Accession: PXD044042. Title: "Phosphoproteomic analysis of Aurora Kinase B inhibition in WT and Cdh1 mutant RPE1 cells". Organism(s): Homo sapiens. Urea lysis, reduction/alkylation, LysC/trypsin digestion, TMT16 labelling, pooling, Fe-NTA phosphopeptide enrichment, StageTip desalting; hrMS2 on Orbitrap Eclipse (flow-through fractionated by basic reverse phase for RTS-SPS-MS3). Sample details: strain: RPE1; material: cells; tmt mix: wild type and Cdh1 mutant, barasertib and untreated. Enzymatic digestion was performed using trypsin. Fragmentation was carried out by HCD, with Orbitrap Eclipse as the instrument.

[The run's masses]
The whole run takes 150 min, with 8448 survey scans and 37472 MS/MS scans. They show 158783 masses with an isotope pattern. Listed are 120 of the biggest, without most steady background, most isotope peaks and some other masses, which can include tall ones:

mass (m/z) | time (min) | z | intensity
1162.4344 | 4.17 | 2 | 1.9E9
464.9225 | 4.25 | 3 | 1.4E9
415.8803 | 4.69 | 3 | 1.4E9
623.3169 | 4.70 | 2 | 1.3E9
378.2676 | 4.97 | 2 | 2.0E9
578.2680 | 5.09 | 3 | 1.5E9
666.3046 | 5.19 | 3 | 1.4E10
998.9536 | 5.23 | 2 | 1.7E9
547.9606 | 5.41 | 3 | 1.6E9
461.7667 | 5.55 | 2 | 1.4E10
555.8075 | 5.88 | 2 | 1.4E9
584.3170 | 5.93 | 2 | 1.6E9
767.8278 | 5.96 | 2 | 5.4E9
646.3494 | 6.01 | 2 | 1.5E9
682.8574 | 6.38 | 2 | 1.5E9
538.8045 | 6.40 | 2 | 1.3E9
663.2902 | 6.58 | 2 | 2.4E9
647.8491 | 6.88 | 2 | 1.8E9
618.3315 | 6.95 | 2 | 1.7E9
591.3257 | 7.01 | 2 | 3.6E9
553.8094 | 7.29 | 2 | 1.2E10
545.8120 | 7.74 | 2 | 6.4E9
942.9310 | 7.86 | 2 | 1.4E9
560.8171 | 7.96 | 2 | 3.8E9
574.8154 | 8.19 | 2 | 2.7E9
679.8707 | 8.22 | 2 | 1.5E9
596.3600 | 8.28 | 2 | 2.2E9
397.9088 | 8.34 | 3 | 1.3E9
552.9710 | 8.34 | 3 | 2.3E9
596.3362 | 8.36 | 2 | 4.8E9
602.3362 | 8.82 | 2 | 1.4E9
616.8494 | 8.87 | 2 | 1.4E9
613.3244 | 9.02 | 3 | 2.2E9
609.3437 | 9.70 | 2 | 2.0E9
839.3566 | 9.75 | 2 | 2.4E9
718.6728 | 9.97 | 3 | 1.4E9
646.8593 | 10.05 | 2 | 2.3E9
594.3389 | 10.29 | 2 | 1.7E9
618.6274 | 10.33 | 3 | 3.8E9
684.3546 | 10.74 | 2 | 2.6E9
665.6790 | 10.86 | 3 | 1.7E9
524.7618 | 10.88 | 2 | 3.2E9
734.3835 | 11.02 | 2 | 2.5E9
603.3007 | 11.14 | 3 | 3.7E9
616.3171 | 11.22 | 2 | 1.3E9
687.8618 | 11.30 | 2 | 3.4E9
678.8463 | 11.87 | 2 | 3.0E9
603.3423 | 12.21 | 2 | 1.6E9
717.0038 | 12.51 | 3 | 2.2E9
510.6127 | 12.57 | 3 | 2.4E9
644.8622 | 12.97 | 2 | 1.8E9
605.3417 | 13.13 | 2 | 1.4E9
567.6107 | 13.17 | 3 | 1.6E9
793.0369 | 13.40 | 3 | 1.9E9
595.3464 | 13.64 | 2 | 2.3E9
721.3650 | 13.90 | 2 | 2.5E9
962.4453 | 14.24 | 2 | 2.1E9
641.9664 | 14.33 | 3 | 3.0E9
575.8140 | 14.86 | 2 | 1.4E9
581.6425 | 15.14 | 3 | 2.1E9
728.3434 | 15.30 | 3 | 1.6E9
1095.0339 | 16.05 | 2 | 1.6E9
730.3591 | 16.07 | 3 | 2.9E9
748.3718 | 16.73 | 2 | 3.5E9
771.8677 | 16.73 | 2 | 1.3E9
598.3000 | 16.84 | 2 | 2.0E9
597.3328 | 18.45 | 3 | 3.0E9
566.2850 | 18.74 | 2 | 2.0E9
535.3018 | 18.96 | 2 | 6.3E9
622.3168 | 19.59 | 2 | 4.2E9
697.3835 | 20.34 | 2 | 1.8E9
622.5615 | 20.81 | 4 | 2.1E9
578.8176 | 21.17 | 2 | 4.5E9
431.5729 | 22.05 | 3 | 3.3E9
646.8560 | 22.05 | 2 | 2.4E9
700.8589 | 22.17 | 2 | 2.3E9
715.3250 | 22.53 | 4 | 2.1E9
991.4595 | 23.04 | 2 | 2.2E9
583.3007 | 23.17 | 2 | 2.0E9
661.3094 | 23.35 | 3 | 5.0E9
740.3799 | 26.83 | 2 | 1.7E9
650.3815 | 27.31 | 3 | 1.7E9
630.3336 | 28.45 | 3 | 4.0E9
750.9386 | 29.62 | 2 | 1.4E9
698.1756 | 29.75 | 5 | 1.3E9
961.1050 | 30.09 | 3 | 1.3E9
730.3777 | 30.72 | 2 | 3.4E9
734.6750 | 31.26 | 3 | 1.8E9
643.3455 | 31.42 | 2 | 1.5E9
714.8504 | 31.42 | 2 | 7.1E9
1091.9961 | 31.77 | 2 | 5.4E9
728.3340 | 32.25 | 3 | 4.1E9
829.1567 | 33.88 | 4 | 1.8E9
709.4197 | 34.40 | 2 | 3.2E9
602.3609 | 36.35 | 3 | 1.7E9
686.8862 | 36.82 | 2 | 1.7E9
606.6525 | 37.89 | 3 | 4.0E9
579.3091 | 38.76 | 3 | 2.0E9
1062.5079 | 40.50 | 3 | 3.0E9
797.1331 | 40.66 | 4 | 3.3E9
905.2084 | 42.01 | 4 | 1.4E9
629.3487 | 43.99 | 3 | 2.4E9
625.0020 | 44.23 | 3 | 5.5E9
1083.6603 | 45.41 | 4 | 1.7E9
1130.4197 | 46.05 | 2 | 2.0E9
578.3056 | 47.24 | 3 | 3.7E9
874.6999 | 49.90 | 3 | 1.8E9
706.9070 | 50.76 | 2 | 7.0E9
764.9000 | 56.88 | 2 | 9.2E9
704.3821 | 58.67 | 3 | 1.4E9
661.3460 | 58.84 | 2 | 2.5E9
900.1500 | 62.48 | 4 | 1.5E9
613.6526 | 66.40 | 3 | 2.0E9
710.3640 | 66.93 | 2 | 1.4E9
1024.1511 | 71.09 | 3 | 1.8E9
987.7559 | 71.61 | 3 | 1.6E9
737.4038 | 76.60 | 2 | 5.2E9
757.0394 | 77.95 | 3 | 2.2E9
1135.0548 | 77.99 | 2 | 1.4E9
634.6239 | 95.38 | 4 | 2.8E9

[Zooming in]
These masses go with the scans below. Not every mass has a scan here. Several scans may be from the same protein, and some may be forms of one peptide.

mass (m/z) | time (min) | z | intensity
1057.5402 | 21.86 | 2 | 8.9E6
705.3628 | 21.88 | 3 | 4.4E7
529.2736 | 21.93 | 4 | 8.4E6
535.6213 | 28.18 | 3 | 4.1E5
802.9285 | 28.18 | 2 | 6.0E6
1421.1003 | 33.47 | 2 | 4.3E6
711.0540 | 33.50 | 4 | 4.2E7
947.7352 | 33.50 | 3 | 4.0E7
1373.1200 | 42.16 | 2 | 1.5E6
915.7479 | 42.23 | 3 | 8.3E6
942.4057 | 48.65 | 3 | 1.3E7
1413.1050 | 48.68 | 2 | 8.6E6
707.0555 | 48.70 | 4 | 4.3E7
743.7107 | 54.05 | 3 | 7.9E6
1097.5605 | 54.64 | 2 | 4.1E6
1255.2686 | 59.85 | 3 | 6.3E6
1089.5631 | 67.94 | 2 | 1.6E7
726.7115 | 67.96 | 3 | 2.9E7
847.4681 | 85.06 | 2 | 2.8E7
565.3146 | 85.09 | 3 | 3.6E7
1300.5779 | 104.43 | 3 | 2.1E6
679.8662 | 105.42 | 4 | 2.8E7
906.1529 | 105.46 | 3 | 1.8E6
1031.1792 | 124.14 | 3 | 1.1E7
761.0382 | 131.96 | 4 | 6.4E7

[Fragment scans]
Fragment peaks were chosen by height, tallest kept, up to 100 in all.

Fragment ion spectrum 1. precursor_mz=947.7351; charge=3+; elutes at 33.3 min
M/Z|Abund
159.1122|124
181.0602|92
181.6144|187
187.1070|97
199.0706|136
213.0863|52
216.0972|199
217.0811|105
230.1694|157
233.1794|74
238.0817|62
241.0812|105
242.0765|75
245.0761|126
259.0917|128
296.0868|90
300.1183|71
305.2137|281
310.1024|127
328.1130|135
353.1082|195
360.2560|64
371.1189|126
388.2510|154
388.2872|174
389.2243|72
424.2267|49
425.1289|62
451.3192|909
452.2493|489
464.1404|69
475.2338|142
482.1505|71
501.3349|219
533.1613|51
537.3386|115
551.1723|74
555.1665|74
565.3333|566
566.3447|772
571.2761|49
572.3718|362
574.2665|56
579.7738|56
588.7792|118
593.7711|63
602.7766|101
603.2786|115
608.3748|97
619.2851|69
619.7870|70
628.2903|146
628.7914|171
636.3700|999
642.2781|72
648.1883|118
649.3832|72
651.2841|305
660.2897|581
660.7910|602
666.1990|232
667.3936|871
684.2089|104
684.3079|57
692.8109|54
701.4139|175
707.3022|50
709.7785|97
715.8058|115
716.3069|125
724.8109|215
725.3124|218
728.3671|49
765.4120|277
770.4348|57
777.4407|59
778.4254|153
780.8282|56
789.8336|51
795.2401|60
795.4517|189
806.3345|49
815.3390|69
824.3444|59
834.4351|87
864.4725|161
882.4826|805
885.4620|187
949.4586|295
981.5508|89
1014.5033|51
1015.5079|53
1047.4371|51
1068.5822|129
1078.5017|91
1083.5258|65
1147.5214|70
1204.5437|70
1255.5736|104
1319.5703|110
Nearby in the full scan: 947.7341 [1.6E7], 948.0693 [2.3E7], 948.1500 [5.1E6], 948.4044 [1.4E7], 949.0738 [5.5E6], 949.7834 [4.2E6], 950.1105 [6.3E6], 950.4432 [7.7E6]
Matches:
- [TMTpro]-M[Oxidation]LAES[Phospho]DES[Phospho]GDEESVSQTDK[TMTpro] (0.98)
From: Oxysterol-binding protein 1 (OSBP, P22059)
Annotated peaks:
159.1122	int SV-CO
187.1070	int SV
199.0706	int ES-H2O
216.0972	int SQ
217.0811	int ES
241.0812	int EE-H2O
245.0761	int DE
259.0917	int EE
305.2137	intact tag
389.2243	y4-H2O++
451.3192	y1
452.2493	b1
501.3349	b2-CH4SO
537.3386	a2
565.3333	b2
566.3447	y2
572.3718	b3-CH4SO
608.3748	a3
636.3700	b3
649.3832	y3-H2O
667.3936	y3
701.4139	b4-CH4SO
765.4120	b4
777.4407	y4-H2O
778.4254	y4-NH3
795.4517	y4
834.4351	b5-H3PO4
864.4725	y5-H2O
882.4826	y5
949.4586	b6-H3PO4
981.5508	y6
1047.4371	b6
1068.5822	y7
1078.5017	b7-H3PO4

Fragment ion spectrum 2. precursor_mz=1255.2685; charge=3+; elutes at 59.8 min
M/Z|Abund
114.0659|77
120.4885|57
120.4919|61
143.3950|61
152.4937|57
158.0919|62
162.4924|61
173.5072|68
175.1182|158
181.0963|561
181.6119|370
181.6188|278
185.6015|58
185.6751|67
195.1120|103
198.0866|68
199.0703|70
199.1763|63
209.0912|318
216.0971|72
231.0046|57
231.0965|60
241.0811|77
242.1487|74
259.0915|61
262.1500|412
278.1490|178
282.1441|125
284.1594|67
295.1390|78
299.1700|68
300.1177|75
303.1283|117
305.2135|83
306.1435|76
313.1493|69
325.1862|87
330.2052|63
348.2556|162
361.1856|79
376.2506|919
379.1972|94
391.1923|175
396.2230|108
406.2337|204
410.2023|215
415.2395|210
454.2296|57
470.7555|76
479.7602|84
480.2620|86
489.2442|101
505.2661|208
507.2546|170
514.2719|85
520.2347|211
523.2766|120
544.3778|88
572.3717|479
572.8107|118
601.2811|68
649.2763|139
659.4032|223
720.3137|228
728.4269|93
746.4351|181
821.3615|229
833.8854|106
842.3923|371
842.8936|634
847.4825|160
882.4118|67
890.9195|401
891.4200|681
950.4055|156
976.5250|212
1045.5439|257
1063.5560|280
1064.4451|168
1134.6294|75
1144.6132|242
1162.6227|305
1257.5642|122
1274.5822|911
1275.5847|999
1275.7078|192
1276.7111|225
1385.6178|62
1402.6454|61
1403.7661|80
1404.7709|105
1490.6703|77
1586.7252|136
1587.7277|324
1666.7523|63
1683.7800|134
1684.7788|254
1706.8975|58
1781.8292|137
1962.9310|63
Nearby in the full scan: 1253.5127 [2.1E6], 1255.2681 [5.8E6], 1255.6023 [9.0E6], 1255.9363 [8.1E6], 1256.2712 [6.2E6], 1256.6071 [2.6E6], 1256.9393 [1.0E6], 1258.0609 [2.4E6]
Matches:
- [TMTpro]-APVSSTESVIQSNT[Phospho]PTPPPSQPLNETAEEESR (0.40)
- [TMTpro]-APVSSTESVIQSNTPT[Phospho]PPPSQPLNETAEEESR (0.35)
- [TMTpro]-APVSSTESVIQS[Phospho]NTPTPPPSQPLNETAEEESR (0.20)
From: Echinoderm microtubule-associated protein-like 4 (EML4, Q9HC35)
Annotated peaks, assuming the first:
158.0919	y1-NH3
175.1182	y1
195.1120	int PP
198.0866	int QS-H2O
216.0971	int QS
231.0965	int TE
241.0811	int EE-H2O
242.1487	int IQ
259.0915	int EE
262.1500	y2
282.1441	int PPS
284.1594	int PVS
295.1390	int PSQ-H2O
305.2135	intact tag
313.1493	int PSQ
325.1862	int PLN
348.2556	a1
376.2506	b1
379.1972	int PPPS
391.1923	y3
410.2023	int PPSQ
454.2296	int PLNE
507.2546	int PPPSQ
520.2347	y4
544.3778	a3
572.3717	b3
601.2811	int PVSSTE
649.2763	y5
659.4032	b4
720.3137	y6
728.4269	b5-H2O
746.4351	b5
821.3615	y7
833.8854	y15-NH3++
842.3923	y15++
842.8936	y15++ isotope
847.4825	b6
882.4118	y16-NH3++
890.9195	y16++
891.4200	y16++ isotope
950.4055	y8
976.5250	b7
1045.5439	b8-H2O
1063.5560	b8
1064.4451	y9
1134.6294	a9
1144.6132	b9-H2O
1162.6227	b9
1257.5642	y11-NH3
1274.5822	y11
1275.5847	y11 isotope
1275.7078	b10
1276.7111	b10 isotope
1385.6178	y12-NH3
1402.6454	y12
1403.7661	b11
1404.7709	b11 isotope
1586.7252	y14
1666.7523	y15-NH3
1683.7800	y15
1684.7788	y15 isotope

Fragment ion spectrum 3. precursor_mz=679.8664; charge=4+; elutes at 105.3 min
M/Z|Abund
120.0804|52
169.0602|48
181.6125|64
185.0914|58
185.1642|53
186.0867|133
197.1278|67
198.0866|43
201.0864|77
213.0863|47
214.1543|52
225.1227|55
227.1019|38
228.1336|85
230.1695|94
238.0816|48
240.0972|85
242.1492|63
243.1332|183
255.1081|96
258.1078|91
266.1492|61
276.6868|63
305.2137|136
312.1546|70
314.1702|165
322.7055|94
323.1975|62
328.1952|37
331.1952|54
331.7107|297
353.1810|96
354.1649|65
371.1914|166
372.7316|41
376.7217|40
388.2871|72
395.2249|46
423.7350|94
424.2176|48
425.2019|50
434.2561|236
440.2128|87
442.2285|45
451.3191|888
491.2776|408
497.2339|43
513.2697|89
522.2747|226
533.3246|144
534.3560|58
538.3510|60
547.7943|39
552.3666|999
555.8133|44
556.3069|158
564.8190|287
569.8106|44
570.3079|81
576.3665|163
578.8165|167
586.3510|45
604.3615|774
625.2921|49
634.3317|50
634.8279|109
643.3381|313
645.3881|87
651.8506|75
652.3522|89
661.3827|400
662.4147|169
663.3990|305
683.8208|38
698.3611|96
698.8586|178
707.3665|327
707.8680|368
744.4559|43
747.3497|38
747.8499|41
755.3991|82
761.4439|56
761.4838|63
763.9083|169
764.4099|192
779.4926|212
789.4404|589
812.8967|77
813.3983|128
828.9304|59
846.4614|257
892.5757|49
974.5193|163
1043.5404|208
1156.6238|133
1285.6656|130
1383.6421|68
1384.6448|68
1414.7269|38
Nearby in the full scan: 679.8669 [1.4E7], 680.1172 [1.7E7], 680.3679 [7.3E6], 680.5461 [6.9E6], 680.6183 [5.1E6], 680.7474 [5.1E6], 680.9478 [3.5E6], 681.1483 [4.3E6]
Matches:
- [TMTpro]-EGLGQGQS[Phospho]LEQLEALVQTK[TMTpro] (0.99)
From: Homer protein homolog 3 (HOMER3, Q9NSC5)
Annotated peaks:
186.0867	int GQ
201.0864	int EA
214.1543	int QL-CO
225.1227	int LE-H2O
228.1336	int VQ
240.0972	int EQ-H2O
242.1492	int QL
243.1332	int LE
258.1078	int EQ
276.6868	y2++
305.2137	intact tag
314.1702	int LEA
331.7107	y3-H2O++
353.1810	int LEQ-H2O
371.1914	int LEQ
434.2561	b1
442.2285	int QLEA
451.3191	y1
491.2776	b2
534.3560	y2-H2O
552.3666	y2
576.3665	a3
586.3510	b3-H2O
604.3615	b3
661.3827	b4
662.4147	y3-H2O
663.3990	y3-NH3
761.4439	a5
761.4838	y4-H2O
779.4926	y4
789.4404	b5
846.4614	b6
892.5757	y5
974.5193	b7
1043.5404	b8-H3PO4
1156.6238	b9-H3PO4
1285.6656	b10-H3PO4
1383.6421	b10
1384.6448	b10 isotope

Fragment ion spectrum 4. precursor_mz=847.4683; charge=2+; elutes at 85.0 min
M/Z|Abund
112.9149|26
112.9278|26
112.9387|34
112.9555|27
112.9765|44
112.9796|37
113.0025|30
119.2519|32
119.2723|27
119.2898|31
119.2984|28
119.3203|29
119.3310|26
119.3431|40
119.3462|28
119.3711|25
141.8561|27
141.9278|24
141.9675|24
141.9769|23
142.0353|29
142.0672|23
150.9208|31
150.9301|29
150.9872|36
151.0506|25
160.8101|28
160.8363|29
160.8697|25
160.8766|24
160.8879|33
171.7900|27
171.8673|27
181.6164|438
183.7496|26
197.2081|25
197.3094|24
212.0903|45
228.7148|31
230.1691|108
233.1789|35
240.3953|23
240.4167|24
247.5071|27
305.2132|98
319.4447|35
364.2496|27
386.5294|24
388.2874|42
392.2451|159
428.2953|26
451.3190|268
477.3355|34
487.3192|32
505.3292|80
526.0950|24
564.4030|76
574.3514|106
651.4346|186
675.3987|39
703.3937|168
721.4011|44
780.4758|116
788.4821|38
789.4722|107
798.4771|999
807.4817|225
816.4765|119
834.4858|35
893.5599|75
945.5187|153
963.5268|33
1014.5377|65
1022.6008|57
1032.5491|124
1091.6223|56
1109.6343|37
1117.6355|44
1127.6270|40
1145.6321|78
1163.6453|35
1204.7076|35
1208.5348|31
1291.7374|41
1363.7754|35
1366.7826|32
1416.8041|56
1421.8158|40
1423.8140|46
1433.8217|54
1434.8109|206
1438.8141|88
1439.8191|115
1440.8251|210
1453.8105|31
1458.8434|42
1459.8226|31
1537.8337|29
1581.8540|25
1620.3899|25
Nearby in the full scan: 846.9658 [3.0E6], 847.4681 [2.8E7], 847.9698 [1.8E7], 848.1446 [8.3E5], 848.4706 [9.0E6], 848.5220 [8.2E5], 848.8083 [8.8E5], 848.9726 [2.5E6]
Matches:
- [TMTpro]-SLS[Phospho]ELESLK[TMTpro] (0.99)
From: Oxysterol-binding protein 1 (OSBP, P22059)
Annotated peaks:
305.2132	intact tag
364.2496	a1
392.2451	b1
451.3190	y1
477.3355	a2
487.3192	b2-H2O
505.3292	b2
564.4030	y2
574.3514	b3-H3PO4
651.4346	y3
703.3937	b4-H3PO4
780.4758	y4
798.4771	prec-H3PO4++
816.4765	b5-H3PO4
893.5599	y5
945.5187	b6-H3PO4
1022.6008	y6
1032.5491	b7-H3PO4
1091.6223	y7-H3PO4
1145.6321	b8-H3PO4
1204.7076	y8-H3PO4

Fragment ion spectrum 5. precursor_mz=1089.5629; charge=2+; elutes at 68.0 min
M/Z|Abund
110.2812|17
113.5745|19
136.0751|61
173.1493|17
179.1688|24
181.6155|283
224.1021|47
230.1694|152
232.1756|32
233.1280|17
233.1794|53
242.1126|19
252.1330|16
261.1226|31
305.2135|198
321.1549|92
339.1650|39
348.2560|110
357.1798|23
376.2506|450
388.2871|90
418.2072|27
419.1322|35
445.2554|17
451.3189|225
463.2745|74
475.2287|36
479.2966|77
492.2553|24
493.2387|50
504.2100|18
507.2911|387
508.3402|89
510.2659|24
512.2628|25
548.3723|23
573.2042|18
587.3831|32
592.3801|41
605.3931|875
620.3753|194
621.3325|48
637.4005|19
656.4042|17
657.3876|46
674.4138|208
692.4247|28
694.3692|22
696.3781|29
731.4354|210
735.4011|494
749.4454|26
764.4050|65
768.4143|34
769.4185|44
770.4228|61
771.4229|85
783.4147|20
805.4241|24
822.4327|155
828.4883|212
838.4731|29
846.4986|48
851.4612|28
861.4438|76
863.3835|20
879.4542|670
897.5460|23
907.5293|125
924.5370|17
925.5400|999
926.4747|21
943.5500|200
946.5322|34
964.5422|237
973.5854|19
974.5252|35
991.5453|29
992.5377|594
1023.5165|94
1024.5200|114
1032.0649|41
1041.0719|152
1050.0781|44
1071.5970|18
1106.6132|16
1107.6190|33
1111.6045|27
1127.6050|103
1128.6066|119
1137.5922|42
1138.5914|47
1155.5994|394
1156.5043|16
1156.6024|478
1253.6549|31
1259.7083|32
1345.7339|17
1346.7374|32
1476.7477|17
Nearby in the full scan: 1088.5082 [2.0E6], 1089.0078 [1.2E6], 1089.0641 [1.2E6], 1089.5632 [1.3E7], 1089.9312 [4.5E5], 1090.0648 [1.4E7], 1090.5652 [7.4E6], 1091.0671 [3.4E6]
Matches:
- [TMTpro]-AMLDSGIYPPGS[Phospho]PGK[TMTpro] (0.99)
From: SNARE-associated protein Snapin (SNAPIN, O95295)
Annotated peaks:
136.0751	imm. Y
233.1280	int YP-CO
252.1330	int PPG
261.1226	int YP
305.2135	intact tag
348.2560	a1
376.2506	b1
419.1322	int PPGS[Phospho]
451.3189	y1
463.2745	y7-H3PO4++
479.2966	a2
507.2911	b2
508.3402	y2
512.2628	y7++
573.2042	int PPGS[Phospho]PG
587.3831	y3-H2O
592.3801	a3
605.3931	y3
620.3753	b3
674.4138	y4-H3PO4
731.4354	y5-H3PO4
735.4011	b4
822.4327	b5
828.4883	y6-H3PO4
851.4612	a6
861.4438	b6-H2O
879.4542	b6
925.5400	y7-H3PO4
964.5422	a7
974.5252	b7-H2O
992.5377	b7
1023.5165	y7
1024.5200	y7 isotope
1127.6050	a8
1128.6066	a8 isotope
1137.5922	b8-H2O
1138.5914	b8-H2O isotope
1155.5994	b8
1156.6024	b8 isotope
1345.7339	y11-H3PO4

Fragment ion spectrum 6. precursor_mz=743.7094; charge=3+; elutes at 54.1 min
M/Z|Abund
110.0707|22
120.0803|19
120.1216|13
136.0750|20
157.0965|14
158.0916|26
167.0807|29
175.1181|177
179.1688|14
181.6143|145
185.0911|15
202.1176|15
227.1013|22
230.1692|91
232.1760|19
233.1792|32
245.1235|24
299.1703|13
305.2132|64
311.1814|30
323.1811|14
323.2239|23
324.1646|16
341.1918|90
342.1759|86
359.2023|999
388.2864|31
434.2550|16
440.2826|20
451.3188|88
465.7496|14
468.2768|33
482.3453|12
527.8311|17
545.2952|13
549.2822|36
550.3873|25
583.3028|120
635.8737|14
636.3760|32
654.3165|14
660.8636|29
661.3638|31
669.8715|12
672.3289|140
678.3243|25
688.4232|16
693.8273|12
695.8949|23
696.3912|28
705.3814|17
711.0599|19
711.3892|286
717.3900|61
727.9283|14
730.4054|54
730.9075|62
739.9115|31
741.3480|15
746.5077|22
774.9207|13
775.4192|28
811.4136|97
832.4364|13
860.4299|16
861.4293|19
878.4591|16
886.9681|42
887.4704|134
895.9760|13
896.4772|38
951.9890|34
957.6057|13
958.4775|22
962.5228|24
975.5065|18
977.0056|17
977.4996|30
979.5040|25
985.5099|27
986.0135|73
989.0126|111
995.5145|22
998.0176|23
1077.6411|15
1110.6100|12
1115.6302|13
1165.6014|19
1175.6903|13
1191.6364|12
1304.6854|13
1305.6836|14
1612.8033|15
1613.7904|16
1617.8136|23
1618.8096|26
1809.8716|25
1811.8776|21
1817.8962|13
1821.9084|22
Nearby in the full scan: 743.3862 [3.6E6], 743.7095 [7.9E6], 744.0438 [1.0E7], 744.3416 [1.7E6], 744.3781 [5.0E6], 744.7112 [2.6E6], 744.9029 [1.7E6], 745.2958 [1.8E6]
Matches:
- [TMTpro]-YDLDFK[TMTpro]S[Phospho]PTDPSR (0.99)
From: Gamma-enolase (ENO2, P09104)
Annotated peaks:
120.0803	imm. F
136.0750	imm. Y
157.0965	int PS-CO
158.0916	y1-NH3
167.0807	int PS-H2O
175.1181	y1
185.0911	int PS
245.1235	y2-NH3
305.2132	intact tag
341.1918	y3-H2O
342.1759	y3-NH3
359.2023	y3
440.2826	a1
468.2768	b1
583.3028	b2
654.3165	y6-H2O
660.8636	y9-H3PO4++
661.3638	y9-H3PO4++ isotope
672.3289	y6
695.8949	b6++
696.3912	b3
730.4054	b7-H3PO4++
730.9075	b7-H3PO4++ isotope
741.3480	y7-H3PO4
774.9207	y11-H3PO4++
811.4136	b4
832.4364	y12-H3PO4++
886.9681	b10-H3PO4++
958.4775	b5

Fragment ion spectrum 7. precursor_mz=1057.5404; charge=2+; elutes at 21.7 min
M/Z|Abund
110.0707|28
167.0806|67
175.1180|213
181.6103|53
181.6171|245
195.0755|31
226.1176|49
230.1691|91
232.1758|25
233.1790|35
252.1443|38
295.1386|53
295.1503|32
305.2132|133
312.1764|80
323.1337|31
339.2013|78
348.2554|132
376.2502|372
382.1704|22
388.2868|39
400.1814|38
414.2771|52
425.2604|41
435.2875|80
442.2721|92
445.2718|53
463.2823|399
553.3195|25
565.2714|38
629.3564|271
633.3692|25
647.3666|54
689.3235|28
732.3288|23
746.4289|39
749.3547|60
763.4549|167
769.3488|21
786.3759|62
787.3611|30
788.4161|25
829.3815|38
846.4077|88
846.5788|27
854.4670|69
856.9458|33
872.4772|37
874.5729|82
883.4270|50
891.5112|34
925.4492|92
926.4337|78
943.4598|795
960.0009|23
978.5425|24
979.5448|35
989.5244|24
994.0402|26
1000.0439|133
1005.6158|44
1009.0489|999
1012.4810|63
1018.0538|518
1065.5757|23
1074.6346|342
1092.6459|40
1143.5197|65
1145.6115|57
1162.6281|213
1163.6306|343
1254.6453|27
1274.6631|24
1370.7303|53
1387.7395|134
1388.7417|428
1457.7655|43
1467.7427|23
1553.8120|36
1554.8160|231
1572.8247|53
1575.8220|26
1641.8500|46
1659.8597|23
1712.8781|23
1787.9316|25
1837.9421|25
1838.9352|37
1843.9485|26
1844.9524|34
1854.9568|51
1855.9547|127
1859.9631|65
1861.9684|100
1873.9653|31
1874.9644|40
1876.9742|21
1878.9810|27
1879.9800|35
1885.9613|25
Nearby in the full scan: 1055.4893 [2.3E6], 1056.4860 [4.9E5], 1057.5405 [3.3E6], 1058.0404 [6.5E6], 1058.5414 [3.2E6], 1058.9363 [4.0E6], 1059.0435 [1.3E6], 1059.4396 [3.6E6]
Matches:
- [TMTpro]-ASPS[Phospho]PQPSSQPLQIHR (0.99)
From: Echinoderm microtubule-associated protein-like 4 (EML4, Q9HC35)
Annotated peaks:
110.0707	imm. H
175.1180	y1
295.1503	y2-NH3
305.2132	intact tag
312.1764	y2
339.2013	int QPL
348.2554	a1
376.2502	b1
400.1814	int QPSS
425.2604	y3
435.2875	a2
445.2718	b2-H2O
463.2823	b2
553.3195	y4
629.3564	b4-H3PO4
746.4289	y6-NH3
763.4549	y6
854.4670	b6-H3PO4
891.5112	y7
978.5425	y8
1065.5757	y9
1145.6115	y10-NH3
1162.6281	y10
1387.7395	y12
1553.8120	y14-H3PO4

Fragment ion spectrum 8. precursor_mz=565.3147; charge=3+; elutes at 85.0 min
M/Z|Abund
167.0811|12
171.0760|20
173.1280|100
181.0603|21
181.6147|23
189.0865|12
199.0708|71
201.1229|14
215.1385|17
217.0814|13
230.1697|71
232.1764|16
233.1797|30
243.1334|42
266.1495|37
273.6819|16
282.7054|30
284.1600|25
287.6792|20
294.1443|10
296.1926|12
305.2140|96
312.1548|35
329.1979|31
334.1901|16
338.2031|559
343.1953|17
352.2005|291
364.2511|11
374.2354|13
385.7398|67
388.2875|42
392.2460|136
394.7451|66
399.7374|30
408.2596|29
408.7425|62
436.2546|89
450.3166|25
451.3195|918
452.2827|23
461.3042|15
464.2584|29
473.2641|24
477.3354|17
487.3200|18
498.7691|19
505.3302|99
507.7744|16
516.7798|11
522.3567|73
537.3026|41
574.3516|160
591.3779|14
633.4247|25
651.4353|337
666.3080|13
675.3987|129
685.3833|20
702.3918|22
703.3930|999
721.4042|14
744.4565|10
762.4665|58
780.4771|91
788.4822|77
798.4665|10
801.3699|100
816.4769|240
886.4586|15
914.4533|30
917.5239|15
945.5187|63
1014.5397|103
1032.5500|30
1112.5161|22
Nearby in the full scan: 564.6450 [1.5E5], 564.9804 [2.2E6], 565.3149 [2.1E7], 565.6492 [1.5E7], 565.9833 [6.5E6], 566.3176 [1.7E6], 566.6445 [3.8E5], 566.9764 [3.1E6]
The same neutral mass as scan 4, at another charge and at about the same time. Shared peaks include that scan's b1, b2, y1, y3 and y4.
Matches:
- [TMTpro]-SLS[Phospho]ELESLK[TMTpro] (0.99)
From: Oxysterol-binding protein 1 (OSBP, P22059)
Annotated peaks:
173.1280	int SL-CO
189.0865	int ES-CO
199.0708	int ES-H2O
201.1229	int SL
215.1385	int EL-CO
217.0814	int ES
243.1334	int EL
282.7054	y2++
305.2140	intact tag
364.2511	a1
392.2460	b1
451.3195	y1
477.3354	a2
487.3200	b2-H2O
505.3302	b2
574.3516	b3-H3PO4
633.4247	y3-H2O
651.4353	y3
703.3930	b4-H3PO4
762.4665	y4-H2O
780.4771	y4
801.3699	b4
816.4769	b5-H3PO4
886.4586	a5
914.4533	b5
945.5187	b6-H3PO4
1032.5500	b7-H3PO4
1112.5161	b7-H2O

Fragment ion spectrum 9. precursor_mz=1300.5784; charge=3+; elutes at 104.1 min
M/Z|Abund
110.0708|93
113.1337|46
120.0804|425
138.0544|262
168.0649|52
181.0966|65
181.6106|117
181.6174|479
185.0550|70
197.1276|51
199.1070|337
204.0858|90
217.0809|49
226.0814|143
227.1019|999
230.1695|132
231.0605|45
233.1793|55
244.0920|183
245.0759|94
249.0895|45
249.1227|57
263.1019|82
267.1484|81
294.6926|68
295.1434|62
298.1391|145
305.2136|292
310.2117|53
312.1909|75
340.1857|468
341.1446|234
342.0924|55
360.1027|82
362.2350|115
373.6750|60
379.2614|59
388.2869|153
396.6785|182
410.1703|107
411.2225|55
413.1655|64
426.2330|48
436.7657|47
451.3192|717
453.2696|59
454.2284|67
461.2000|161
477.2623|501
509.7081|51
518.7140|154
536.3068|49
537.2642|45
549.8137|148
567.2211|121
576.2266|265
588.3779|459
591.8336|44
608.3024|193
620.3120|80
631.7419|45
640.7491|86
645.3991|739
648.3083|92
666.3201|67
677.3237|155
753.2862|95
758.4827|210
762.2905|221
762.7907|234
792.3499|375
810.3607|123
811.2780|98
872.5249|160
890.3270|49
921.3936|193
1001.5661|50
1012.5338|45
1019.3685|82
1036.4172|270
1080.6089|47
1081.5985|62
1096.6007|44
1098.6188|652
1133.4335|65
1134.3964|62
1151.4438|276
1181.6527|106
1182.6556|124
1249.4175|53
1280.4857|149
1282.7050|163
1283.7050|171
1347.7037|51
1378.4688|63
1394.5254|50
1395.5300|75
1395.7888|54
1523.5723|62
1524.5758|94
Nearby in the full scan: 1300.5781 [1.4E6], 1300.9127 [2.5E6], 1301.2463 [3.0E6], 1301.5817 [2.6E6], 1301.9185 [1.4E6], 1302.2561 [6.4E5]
Matches:
- [TMTpro]-GDMS[Phospho]DEDDENEFFDAPEIITM[Oxidation]PENLGHK[TMTpro] (0.99)
From: Oxysterol-binding protein 1 (OSBP, P22059)
Annotated peaks:
110.0708	imm. H
120.0804	imm. F
199.1070	int PE-CO
217.0809	int DE-CO
226.0814	int EN-H2O
227.1019	int PE
231.0605	int DD
244.0920	int EN
245.0759	int DE
249.0895	int TM[Oxidation]
263.1019	int FD
267.1484	int FF-CO
294.6926	y2++
295.1434	int FF
298.1391	int APE
305.2136	intact tag
340.1857	int PEI
341.1446	int PEN
342.0924	int DED-H2O
360.1027	int DED
362.2350	b1
410.1703	int FFD
411.2225	int APEI
413.1655	int DAPE
436.7657	y5++
451.3192	y1
453.2696	int PEII
454.2284	int PENL
477.2623	b2
549.8137	y7++
588.3779	y2
608.3024	b3
645.3991	y3
648.3083	int PENLGH
677.3237	b4-H3PO4
758.4827	y4
792.3499	b5-H3PO4
872.5249	y5
890.3270	b5
921.3936	b6-H3PO4
1001.5661	y6
1019.3685	b6
1036.4172	b7-H3PO4
1080.6089	y7-H2O
1081.5985	y7-NH3
1098.6188	y7
1134.3964	b7
1151.4438	b8-H3PO4
1181.6527	y8-CH4SO
1182.6556	y8-CH4SO isotope
1249.4175	b8
1280.4857	b9-H3PO4
1282.7050	y9-CH4SO
1283.7050	y9-CH4SO isotope
1378.4688	b9
1394.5254	b10-H3PO4
1395.5300	b10-H3PO4 isotope
1395.7888	y10-CH4SO
1523.5723	b11-H3PO4
1524.5758	b11-H3PO4 isotope

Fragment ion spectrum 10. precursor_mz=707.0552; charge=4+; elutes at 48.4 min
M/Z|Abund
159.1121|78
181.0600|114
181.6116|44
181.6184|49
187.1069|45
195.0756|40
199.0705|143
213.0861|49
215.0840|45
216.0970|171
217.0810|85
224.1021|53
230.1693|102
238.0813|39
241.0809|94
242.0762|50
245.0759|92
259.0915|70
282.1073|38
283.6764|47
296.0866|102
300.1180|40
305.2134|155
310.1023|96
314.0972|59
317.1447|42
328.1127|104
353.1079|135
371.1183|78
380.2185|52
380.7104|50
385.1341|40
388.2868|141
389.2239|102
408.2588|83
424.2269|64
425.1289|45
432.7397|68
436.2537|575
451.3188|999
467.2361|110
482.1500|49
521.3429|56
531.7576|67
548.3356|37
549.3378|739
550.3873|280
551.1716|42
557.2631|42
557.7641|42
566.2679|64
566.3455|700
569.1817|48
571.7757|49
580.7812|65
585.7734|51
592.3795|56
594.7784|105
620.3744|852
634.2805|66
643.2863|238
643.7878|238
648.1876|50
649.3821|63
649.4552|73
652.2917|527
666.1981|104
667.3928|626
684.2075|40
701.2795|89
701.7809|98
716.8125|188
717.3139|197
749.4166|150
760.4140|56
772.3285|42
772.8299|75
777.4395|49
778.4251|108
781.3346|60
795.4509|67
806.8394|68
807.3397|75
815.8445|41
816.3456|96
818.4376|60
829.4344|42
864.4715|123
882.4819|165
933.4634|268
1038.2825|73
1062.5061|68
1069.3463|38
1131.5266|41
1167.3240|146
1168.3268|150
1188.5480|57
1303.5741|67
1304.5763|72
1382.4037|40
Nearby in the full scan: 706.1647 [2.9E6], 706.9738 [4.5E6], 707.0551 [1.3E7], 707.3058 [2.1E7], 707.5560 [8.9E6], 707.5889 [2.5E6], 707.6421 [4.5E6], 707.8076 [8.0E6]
Against scan 1, this peptide measures about 15.99 Da lighter. Recurring here: that scan's y1, y2, y3, y4 and y5. Shifted by that mass: scan 1's b1 to 436.2537, b2 to 549.3378, b3 to 620.3744, b4 to 749.4166.
Matches:
- [TMTpro]-MLAES[Phospho]DES[Phospho]GDEESVSQTDK[TMTpro] (0.85)
- [TMTpro]-MLAES[Phospho]DESGDEES[Phospho]VSQTDK[TMTpro] (0.10)
From: Oxysterol-binding protein 1 (OSBP, P22059)
Annotated peaks, assuming the first:
159.1121	int SV-CO
187.1069	int SV
199.0705	int ES-H2O
216.0970	int SQ
217.0810	int ES
241.0809	int EE-H2O
245.0759	int DE
259.0915	int EE
283.6764	y2++
305.2134	intact tag
317.1447	int SQT
389.2239	y4-H2O++
408.2588	a1
432.7397	y5-H2O++
436.2537	b1
451.3188	y1
521.3429	a2
548.3356	y2-H2O
549.3378	b2
566.3455	y2
592.3795	a3
620.3744	b3
649.3821	y3-H2O
667.3928	y3
749.4166	b4
777.4395	y4-H2O
778.4251	y4-NH3
795.4509	y4
818.4376	b5-H3PO4
864.4715	y5-H2O
882.4819	y5
933.4634	b6-H3PO4
1062.5061	b7-H3PO4

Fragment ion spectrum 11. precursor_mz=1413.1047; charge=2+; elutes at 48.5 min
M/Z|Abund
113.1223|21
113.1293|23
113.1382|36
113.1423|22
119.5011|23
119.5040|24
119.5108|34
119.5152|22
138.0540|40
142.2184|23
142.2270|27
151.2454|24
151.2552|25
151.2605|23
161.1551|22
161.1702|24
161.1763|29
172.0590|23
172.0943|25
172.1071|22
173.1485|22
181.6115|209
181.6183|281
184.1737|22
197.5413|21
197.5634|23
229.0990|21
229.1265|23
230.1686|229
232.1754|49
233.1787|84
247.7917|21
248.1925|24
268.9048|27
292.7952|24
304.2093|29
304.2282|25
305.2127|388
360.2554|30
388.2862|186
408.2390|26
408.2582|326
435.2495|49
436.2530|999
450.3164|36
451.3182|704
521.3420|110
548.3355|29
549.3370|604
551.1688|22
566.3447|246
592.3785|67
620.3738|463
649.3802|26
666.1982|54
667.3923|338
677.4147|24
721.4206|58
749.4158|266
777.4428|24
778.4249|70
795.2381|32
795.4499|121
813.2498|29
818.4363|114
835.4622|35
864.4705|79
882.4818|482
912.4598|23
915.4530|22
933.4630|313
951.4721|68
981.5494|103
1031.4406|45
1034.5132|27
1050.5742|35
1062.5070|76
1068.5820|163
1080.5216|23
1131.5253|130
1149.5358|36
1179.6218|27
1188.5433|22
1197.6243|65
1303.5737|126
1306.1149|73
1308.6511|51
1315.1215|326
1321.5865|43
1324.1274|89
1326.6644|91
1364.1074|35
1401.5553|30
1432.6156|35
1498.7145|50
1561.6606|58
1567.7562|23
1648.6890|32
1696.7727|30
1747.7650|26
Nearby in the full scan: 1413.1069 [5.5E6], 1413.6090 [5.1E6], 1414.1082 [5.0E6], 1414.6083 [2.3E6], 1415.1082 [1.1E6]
The same neutral mass as scan 10, in a different charge state and at about the same time. Shared peaks include that scan's b2, b3, b4, y1, y2, y3, y4 and y5.
Matches:
- [TMTpro]-MLAES[Phospho]DES[Phospho]GDEESVSQTDK[TMTpro] (0.99)
From: Oxysterol-binding protein 1 (OSBP, P22059)
Annotated peaks:
305.2127	intact tag
408.2582	a1
436.2530	b1
451.3182	y1
521.3420	a2
548.3355	y2-H2O
549.3370	b2
566.3447	y2
592.3785	a3
620.3738	b3
649.3802	y3-H2O
667.3923	y3
721.4206	a4
749.4158	b4
777.4428	y4-H2O
778.4249	y4-NH3
795.4499	y4
818.4363	b5-H3PO4
864.4705	y5-H2O
882.4818	y5
933.4630	b6-H3PO4
981.5494	y6
1031.4406	b6
1050.5742	y7-H2O
1062.5070	b7-H3PO4
1068.5820	y7
1179.6218	y8-H2O
1197.6243	y8
1308.6511	y9-H2O
1326.6644	y9
1364.1074	prec-H3PO4++
1401.5553	b10-H3PO4
1498.7145	y11
1648.6890	y12-NH3
1696.7727	y13-H3PO4

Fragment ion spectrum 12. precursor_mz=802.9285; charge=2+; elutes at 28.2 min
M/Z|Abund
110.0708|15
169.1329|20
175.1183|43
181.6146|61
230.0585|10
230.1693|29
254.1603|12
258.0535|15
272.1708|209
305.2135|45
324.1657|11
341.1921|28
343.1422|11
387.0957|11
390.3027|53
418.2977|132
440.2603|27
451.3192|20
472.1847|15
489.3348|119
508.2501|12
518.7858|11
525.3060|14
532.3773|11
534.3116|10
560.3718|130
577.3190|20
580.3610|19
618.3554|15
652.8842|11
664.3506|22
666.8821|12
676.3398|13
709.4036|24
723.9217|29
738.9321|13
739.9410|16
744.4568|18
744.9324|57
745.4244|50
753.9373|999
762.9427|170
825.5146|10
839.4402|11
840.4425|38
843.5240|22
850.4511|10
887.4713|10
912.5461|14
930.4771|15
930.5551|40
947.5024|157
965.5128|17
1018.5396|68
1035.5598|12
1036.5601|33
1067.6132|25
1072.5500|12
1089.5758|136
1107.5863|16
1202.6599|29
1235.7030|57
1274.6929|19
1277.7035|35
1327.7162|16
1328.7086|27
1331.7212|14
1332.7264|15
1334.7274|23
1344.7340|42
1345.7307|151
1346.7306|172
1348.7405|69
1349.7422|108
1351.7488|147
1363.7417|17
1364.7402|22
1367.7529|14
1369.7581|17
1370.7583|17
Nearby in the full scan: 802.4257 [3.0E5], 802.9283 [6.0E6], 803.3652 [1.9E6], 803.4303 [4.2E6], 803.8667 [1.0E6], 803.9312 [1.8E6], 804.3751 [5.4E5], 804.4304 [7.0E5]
Matches:
- [TMTpro]-LAAPSVSHVS[Phospho]PR (0.99)
From: ATR-interacting protein (ATRIP, Q8WXE1)
Annotated peaks:
110.0708	imm. H
175.1183	y1
254.1603	y2-H2O
272.1708	y2
305.2135	intact tag
324.1657	int VSH
341.1921	y3-H3PO4
390.3027	a1
418.2977	b1
440.2603	y4-H3PO4
489.3348	b2
508.2501	int PSVSH
525.3060	b8-H2O++
532.3773	a3
534.3116	b8++
560.3718	b3
577.3190	y5-H3PO4
618.3554	b10-H3PO4++
664.3506	y6-H3PO4
666.8821	b11-H3PO4++
744.4568	b5
753.9373	prec-H3PO4++
825.5146	b6-H2O
843.5240	b6
850.4511	y8-H3PO4
912.5461	b7-H2O
930.5551	b7
947.5024	y9-H3PO4
1018.5396	y10-H3PO4
1067.6132	b8
1089.5758	y11-H3PO4
1235.7030	b10-H3PO4

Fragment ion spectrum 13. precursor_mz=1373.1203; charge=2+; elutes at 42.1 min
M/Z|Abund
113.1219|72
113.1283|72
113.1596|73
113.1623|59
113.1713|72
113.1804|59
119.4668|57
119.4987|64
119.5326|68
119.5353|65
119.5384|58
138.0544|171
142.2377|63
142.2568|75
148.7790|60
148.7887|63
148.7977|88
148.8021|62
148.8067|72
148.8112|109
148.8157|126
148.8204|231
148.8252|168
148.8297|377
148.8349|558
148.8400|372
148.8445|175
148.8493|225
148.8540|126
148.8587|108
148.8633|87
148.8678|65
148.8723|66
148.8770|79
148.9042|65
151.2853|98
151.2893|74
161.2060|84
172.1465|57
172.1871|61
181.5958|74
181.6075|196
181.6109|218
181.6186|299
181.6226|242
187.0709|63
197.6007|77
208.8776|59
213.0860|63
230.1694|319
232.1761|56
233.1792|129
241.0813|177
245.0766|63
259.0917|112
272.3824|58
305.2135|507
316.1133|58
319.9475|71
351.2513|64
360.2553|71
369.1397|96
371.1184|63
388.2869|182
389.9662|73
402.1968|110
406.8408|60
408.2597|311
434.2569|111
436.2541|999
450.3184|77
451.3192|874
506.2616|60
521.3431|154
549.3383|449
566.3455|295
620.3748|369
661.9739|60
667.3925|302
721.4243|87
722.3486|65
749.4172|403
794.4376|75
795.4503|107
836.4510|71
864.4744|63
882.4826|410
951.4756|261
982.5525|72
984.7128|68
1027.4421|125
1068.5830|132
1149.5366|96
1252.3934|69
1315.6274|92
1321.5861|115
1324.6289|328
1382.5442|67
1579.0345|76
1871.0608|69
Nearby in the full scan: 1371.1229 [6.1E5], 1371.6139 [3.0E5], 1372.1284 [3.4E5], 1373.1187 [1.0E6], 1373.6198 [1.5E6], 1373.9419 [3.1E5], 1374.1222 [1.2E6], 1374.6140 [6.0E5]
Against scan 10, this peptide measures about 79.97 Da lighter. Shared peaks include that scan's b2, b3, b4, y1, y2, y3, y4 and y5.
Matches:
- [TMTpro]-MLAESDES[Phospho]GDEESVSQTDK[TMTpro] (0.99)
From: Oxysterol-binding protein 1 (OSBP, P22059)
Annotated peaks:
305.2135	intact tag
402.1968	int SVSQ
408.2597	a1
436.2541	b1
451.3192	y1
521.3431	a2
549.3383	b2
566.3455	y2
620.3748	b3
667.3925	y3
721.4243	a4
749.4172	b4
795.4503	y4
836.4510	b5
864.4744	y5-H2O
882.4826	y5
951.4756	b6
1068.5830	y7
1149.5366	b8-H3PO4
1321.5861	b10-H3PO4

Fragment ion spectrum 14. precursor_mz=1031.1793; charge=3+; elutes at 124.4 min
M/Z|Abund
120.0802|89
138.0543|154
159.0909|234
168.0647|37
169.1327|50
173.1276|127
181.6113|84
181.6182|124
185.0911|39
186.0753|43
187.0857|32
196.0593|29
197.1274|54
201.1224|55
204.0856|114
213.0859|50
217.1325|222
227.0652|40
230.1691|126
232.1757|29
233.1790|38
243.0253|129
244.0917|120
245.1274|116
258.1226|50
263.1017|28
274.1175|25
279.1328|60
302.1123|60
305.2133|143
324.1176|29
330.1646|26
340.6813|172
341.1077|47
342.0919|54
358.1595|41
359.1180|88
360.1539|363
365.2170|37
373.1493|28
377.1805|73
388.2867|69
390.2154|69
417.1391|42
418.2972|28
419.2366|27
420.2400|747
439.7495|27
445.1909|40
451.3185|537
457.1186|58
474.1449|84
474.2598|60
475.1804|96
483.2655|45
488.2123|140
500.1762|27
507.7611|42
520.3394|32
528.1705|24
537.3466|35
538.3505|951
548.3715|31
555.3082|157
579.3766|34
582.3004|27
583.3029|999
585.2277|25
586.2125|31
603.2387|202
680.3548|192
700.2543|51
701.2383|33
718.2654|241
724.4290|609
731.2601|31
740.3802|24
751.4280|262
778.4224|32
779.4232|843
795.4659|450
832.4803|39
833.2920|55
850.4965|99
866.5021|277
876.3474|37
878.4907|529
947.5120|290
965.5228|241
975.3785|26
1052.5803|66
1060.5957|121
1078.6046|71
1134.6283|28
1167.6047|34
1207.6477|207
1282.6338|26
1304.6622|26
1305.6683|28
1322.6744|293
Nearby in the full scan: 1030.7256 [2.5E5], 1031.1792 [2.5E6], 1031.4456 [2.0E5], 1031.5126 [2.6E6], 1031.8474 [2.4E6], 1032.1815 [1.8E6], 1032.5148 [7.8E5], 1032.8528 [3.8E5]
Matches:
- [TMTpro]-DYPVVSIEDPFDQDDWAAWSK[TMTpro] (0.99)
From: Gamma-enolase (ENO2, P09104)
Annotated peaks:
120.0802	imm. F
159.0909	imm. W
169.1327	int PV-CO
173.1276	int SI-CO
185.0911	int DP-CO
197.1274	int PV
201.1224	int SI
213.0859	int DP
217.1325	int PF-CO
244.0917	int DQ
245.1274	int PF
258.1226	int WA
263.1017	int FD
274.1175	int WS
302.1123	int DW
305.2133	intact tag
330.1646	int SIE
358.1595	int IED
359.1180	int DQD
360.1539	int DPF
373.1493	int DWA
417.1391	int DDW
420.2400	b1
445.1909	int SIED
451.3185	y1
474.1449	int DQDD
475.1804	int DPFD
488.2123	int PFDQ
520.3394	y2-H2O
538.3505	y2
555.3082	a2
583.3029	b2
603.2387	int PFDQD
680.3548	b3
718.2654	int PFDQDD
724.4290	y3
751.4280	a4
779.4232	b4
795.4659	y4
850.4965	a5
866.5021	y5
878.4907	b5
947.5120	b6-H2O
965.5228	b6
1052.5803	y6
1060.5957	b7-H2O
1078.6046	b7
1167.6047	y7
1207.6477	b8
1282.6338	y8
1304.6622	b9-H2O
1305.6683	b9-H2O isotope
1322.6744	b9

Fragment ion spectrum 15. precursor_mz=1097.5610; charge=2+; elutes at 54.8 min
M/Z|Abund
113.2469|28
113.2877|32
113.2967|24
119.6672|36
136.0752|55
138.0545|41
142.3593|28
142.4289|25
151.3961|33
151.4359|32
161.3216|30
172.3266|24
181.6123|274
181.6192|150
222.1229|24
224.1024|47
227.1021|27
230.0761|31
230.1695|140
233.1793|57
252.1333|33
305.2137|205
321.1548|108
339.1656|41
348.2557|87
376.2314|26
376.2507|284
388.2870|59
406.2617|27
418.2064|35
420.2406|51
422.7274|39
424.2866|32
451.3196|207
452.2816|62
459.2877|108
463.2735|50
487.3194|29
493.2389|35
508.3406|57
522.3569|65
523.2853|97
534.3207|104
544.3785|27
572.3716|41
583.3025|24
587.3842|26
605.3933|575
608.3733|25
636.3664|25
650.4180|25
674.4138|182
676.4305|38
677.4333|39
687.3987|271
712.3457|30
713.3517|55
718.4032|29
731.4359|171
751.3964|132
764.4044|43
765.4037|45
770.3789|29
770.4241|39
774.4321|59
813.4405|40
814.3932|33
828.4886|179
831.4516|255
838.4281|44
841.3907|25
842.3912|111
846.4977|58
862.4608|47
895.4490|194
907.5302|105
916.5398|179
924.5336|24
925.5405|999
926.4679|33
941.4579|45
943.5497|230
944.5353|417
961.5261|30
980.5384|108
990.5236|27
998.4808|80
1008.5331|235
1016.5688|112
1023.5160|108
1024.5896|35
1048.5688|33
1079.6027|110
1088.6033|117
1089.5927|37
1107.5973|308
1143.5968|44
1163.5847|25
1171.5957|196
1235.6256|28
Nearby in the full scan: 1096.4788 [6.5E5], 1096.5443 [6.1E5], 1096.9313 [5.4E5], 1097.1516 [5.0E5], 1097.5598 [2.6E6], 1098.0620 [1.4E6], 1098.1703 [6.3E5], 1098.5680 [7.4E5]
Against scan 5, the neutral mass is about 16.00 Da heavier. Shared peaks include that scan's b1, y1, y2, y3 and y7. Moved by the same mass: that scan's b2 to 523.2853, b3 to 636.3664, b4 to 751.3964, b5 to 838.4281, b6 to 895.4490.
Matches:
- [TMTpro]-AM[Oxidation]LDSGIYPPGS[Phospho]PGK[TMTpro] (0.99)
From: SNARE-associated protein Snapin (SNAPIN, O95295)
Annotated peaks:
136.0752	imm. Y
252.1333	int PPG
305.2137	intact tag
348.2557	a1
376.2507	b1
451.3196	y1
459.2877	b2-CH4SO
463.2735	y7-H3PO4++
508.3406	y2
523.2853	b2
572.3716	b3-CH4SO
587.3842	y3-H2O
605.3933	y3
608.3733	a3
636.3664	b3
674.4138	y4-H3PO4
687.3987	b4-CH4SO
713.3517	y11-H2O++
731.4359	y5-H3PO4
751.3964	b4
774.4321	b5-CH4SO
828.4886	y6-H3PO4
831.4516	b6-CH4SO
838.4281	b5
895.4490	b6
925.5405	y7-H3PO4
926.4679	y6
944.5353	b7-CH4SO
980.5384	a7
990.5236	b7-H2O
1008.5331	b7
1023.5160	y7
1048.5688	prec-H3PO4++
1088.6033	y8-H3PO4
1107.5973	b8-CH4SO
1143.5968	a8
1171.5957	b8

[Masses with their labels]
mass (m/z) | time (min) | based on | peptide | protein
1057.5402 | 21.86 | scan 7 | [TMTpro]-ASPS[Phospho]PQPSSQPLQIHR | EML4
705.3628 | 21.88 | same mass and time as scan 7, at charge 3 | [TMTpro]-ASPS[Phospho]PQPSSQPLQIHR | EML4
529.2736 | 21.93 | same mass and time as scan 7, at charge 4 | [TMTpro]-ASPS[Phospho]PQPSSQPLQIHR | EML4
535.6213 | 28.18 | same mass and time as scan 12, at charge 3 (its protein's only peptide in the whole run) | [TMTpro]-LAAPSVSHVS[Phospho]PR | ATRIP (rests on one peptide)
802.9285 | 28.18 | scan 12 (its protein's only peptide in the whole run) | [TMTpro]-LAAPSVSHVS[Phospho]PR | ATRIP (rests on one peptide)
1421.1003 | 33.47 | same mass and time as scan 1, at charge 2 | [TMTpro]-M[Oxidation]LAES[Phospho]DES[Phospho]GDEESVSQTDK[TMTpro] | OSBP
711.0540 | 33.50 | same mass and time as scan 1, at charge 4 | [TMTpro]-M[Oxidation]LAES[Phospho]DES[Phospho]GDEESVSQTDK[TMTpro] | OSBP
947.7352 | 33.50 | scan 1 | [TMTpro]-M[Oxidation]LAES[Phospho]DES[Phospho]GDEESVSQTDK[TMTpro] | OSBP
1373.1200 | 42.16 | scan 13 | [TMTpro]-MLAESDES[Phospho]GDEESVSQTDK[TMTpro] | OSBP
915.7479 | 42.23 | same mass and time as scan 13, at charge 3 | [TMTpro]-MLAESDES[Phospho]GDEESVSQTDK[TMTpro] | OSBP
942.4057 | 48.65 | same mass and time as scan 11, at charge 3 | [TMTpro]-MLAES[Phospho]DES[Phospho]GDEESVSQTDK[TMTpro] | OSBP
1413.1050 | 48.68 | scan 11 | [TMTpro]-MLAES[Phospho]DES[Phospho]GDEESVSQTDK[TMTpro] | OSBP
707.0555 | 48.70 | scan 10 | [TMTpro]-MLAES[Phospho]DES[Phospho]GDEESVSQTDK[TMTpro] (site uncertain) | OSBP
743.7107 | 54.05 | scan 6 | [TMTpro]-YDLDFK[TMTpro]S[Phospho]PTDPSR | ENO2
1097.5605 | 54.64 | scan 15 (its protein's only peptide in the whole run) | [TMTpro]-AM[Oxidation]LDSGIYPPGS[Phospho]PGK[TMTpro] | SNAPIN (rests on one peptide)
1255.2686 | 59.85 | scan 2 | [TMTpro]-APVSSTESVIQSNT[Phospho]PTPPPSQPLNETAEEESR (site uncertain) | EML4
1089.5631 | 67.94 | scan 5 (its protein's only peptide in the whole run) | [TMTpro]-AMLDSGIYPPGS[Phospho]PGK[TMTpro] | SNAPIN (rests on one peptide)
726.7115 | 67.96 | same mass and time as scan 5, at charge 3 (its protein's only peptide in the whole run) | [TMTpro]-AMLDSGIYPPGS[Phospho]PGK[TMTpro] | SNAPIN (rests on one peptide)
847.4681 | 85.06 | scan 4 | [TMTpro]-SLS[Phospho]ELESLK[TMTpro] | OSBP
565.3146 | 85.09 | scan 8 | [TMTpro]-SLS[Phospho]ELESLK[TMTpro] | OSBP
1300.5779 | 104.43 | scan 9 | [TMTpro]-GDMS[Phospho]DEDDENEFFDAPEIITM[Oxidation]PENLGHK[TMTpro] | OSBP
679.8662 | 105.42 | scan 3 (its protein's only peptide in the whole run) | [TMTpro]-EGLGQGQS[Phospho]LEQLEALVQTK[TMTpro] | HOMER3 (rests on one peptide)
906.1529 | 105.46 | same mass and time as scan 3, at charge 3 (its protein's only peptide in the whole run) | [TMTpro]-EGLGQGQS[Phospho]LEQLEALVQTK[TMTpro] | HOMER3 (rests on one peptide)
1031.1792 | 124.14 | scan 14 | [TMTpro]-DYPVVSIEDPFDQDDWAAWSK[TMTpro] | ENO2
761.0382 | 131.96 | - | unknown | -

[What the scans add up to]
- Scans 1, 4, 8, 9, 10, 11 and 13: 3 peptides of Oxysterol-binding protein 1 (OSBP, P22059). These scans cover residues 186-204, 238-246 and 348-375 of its 807 residues.
- Scans 2 and 7: 2 peptides of Echinoderm microtubule-associated protein-like 4 (EML4, Q9HC35). These scans cover residues 143-158 and 884-915 of its 981 residues.
- Scans 6 and 14: 2 peptides of Gamma-enolase (ENO2, P09104). These scans cover residues 257-269 and 286-306 of its 434 residues.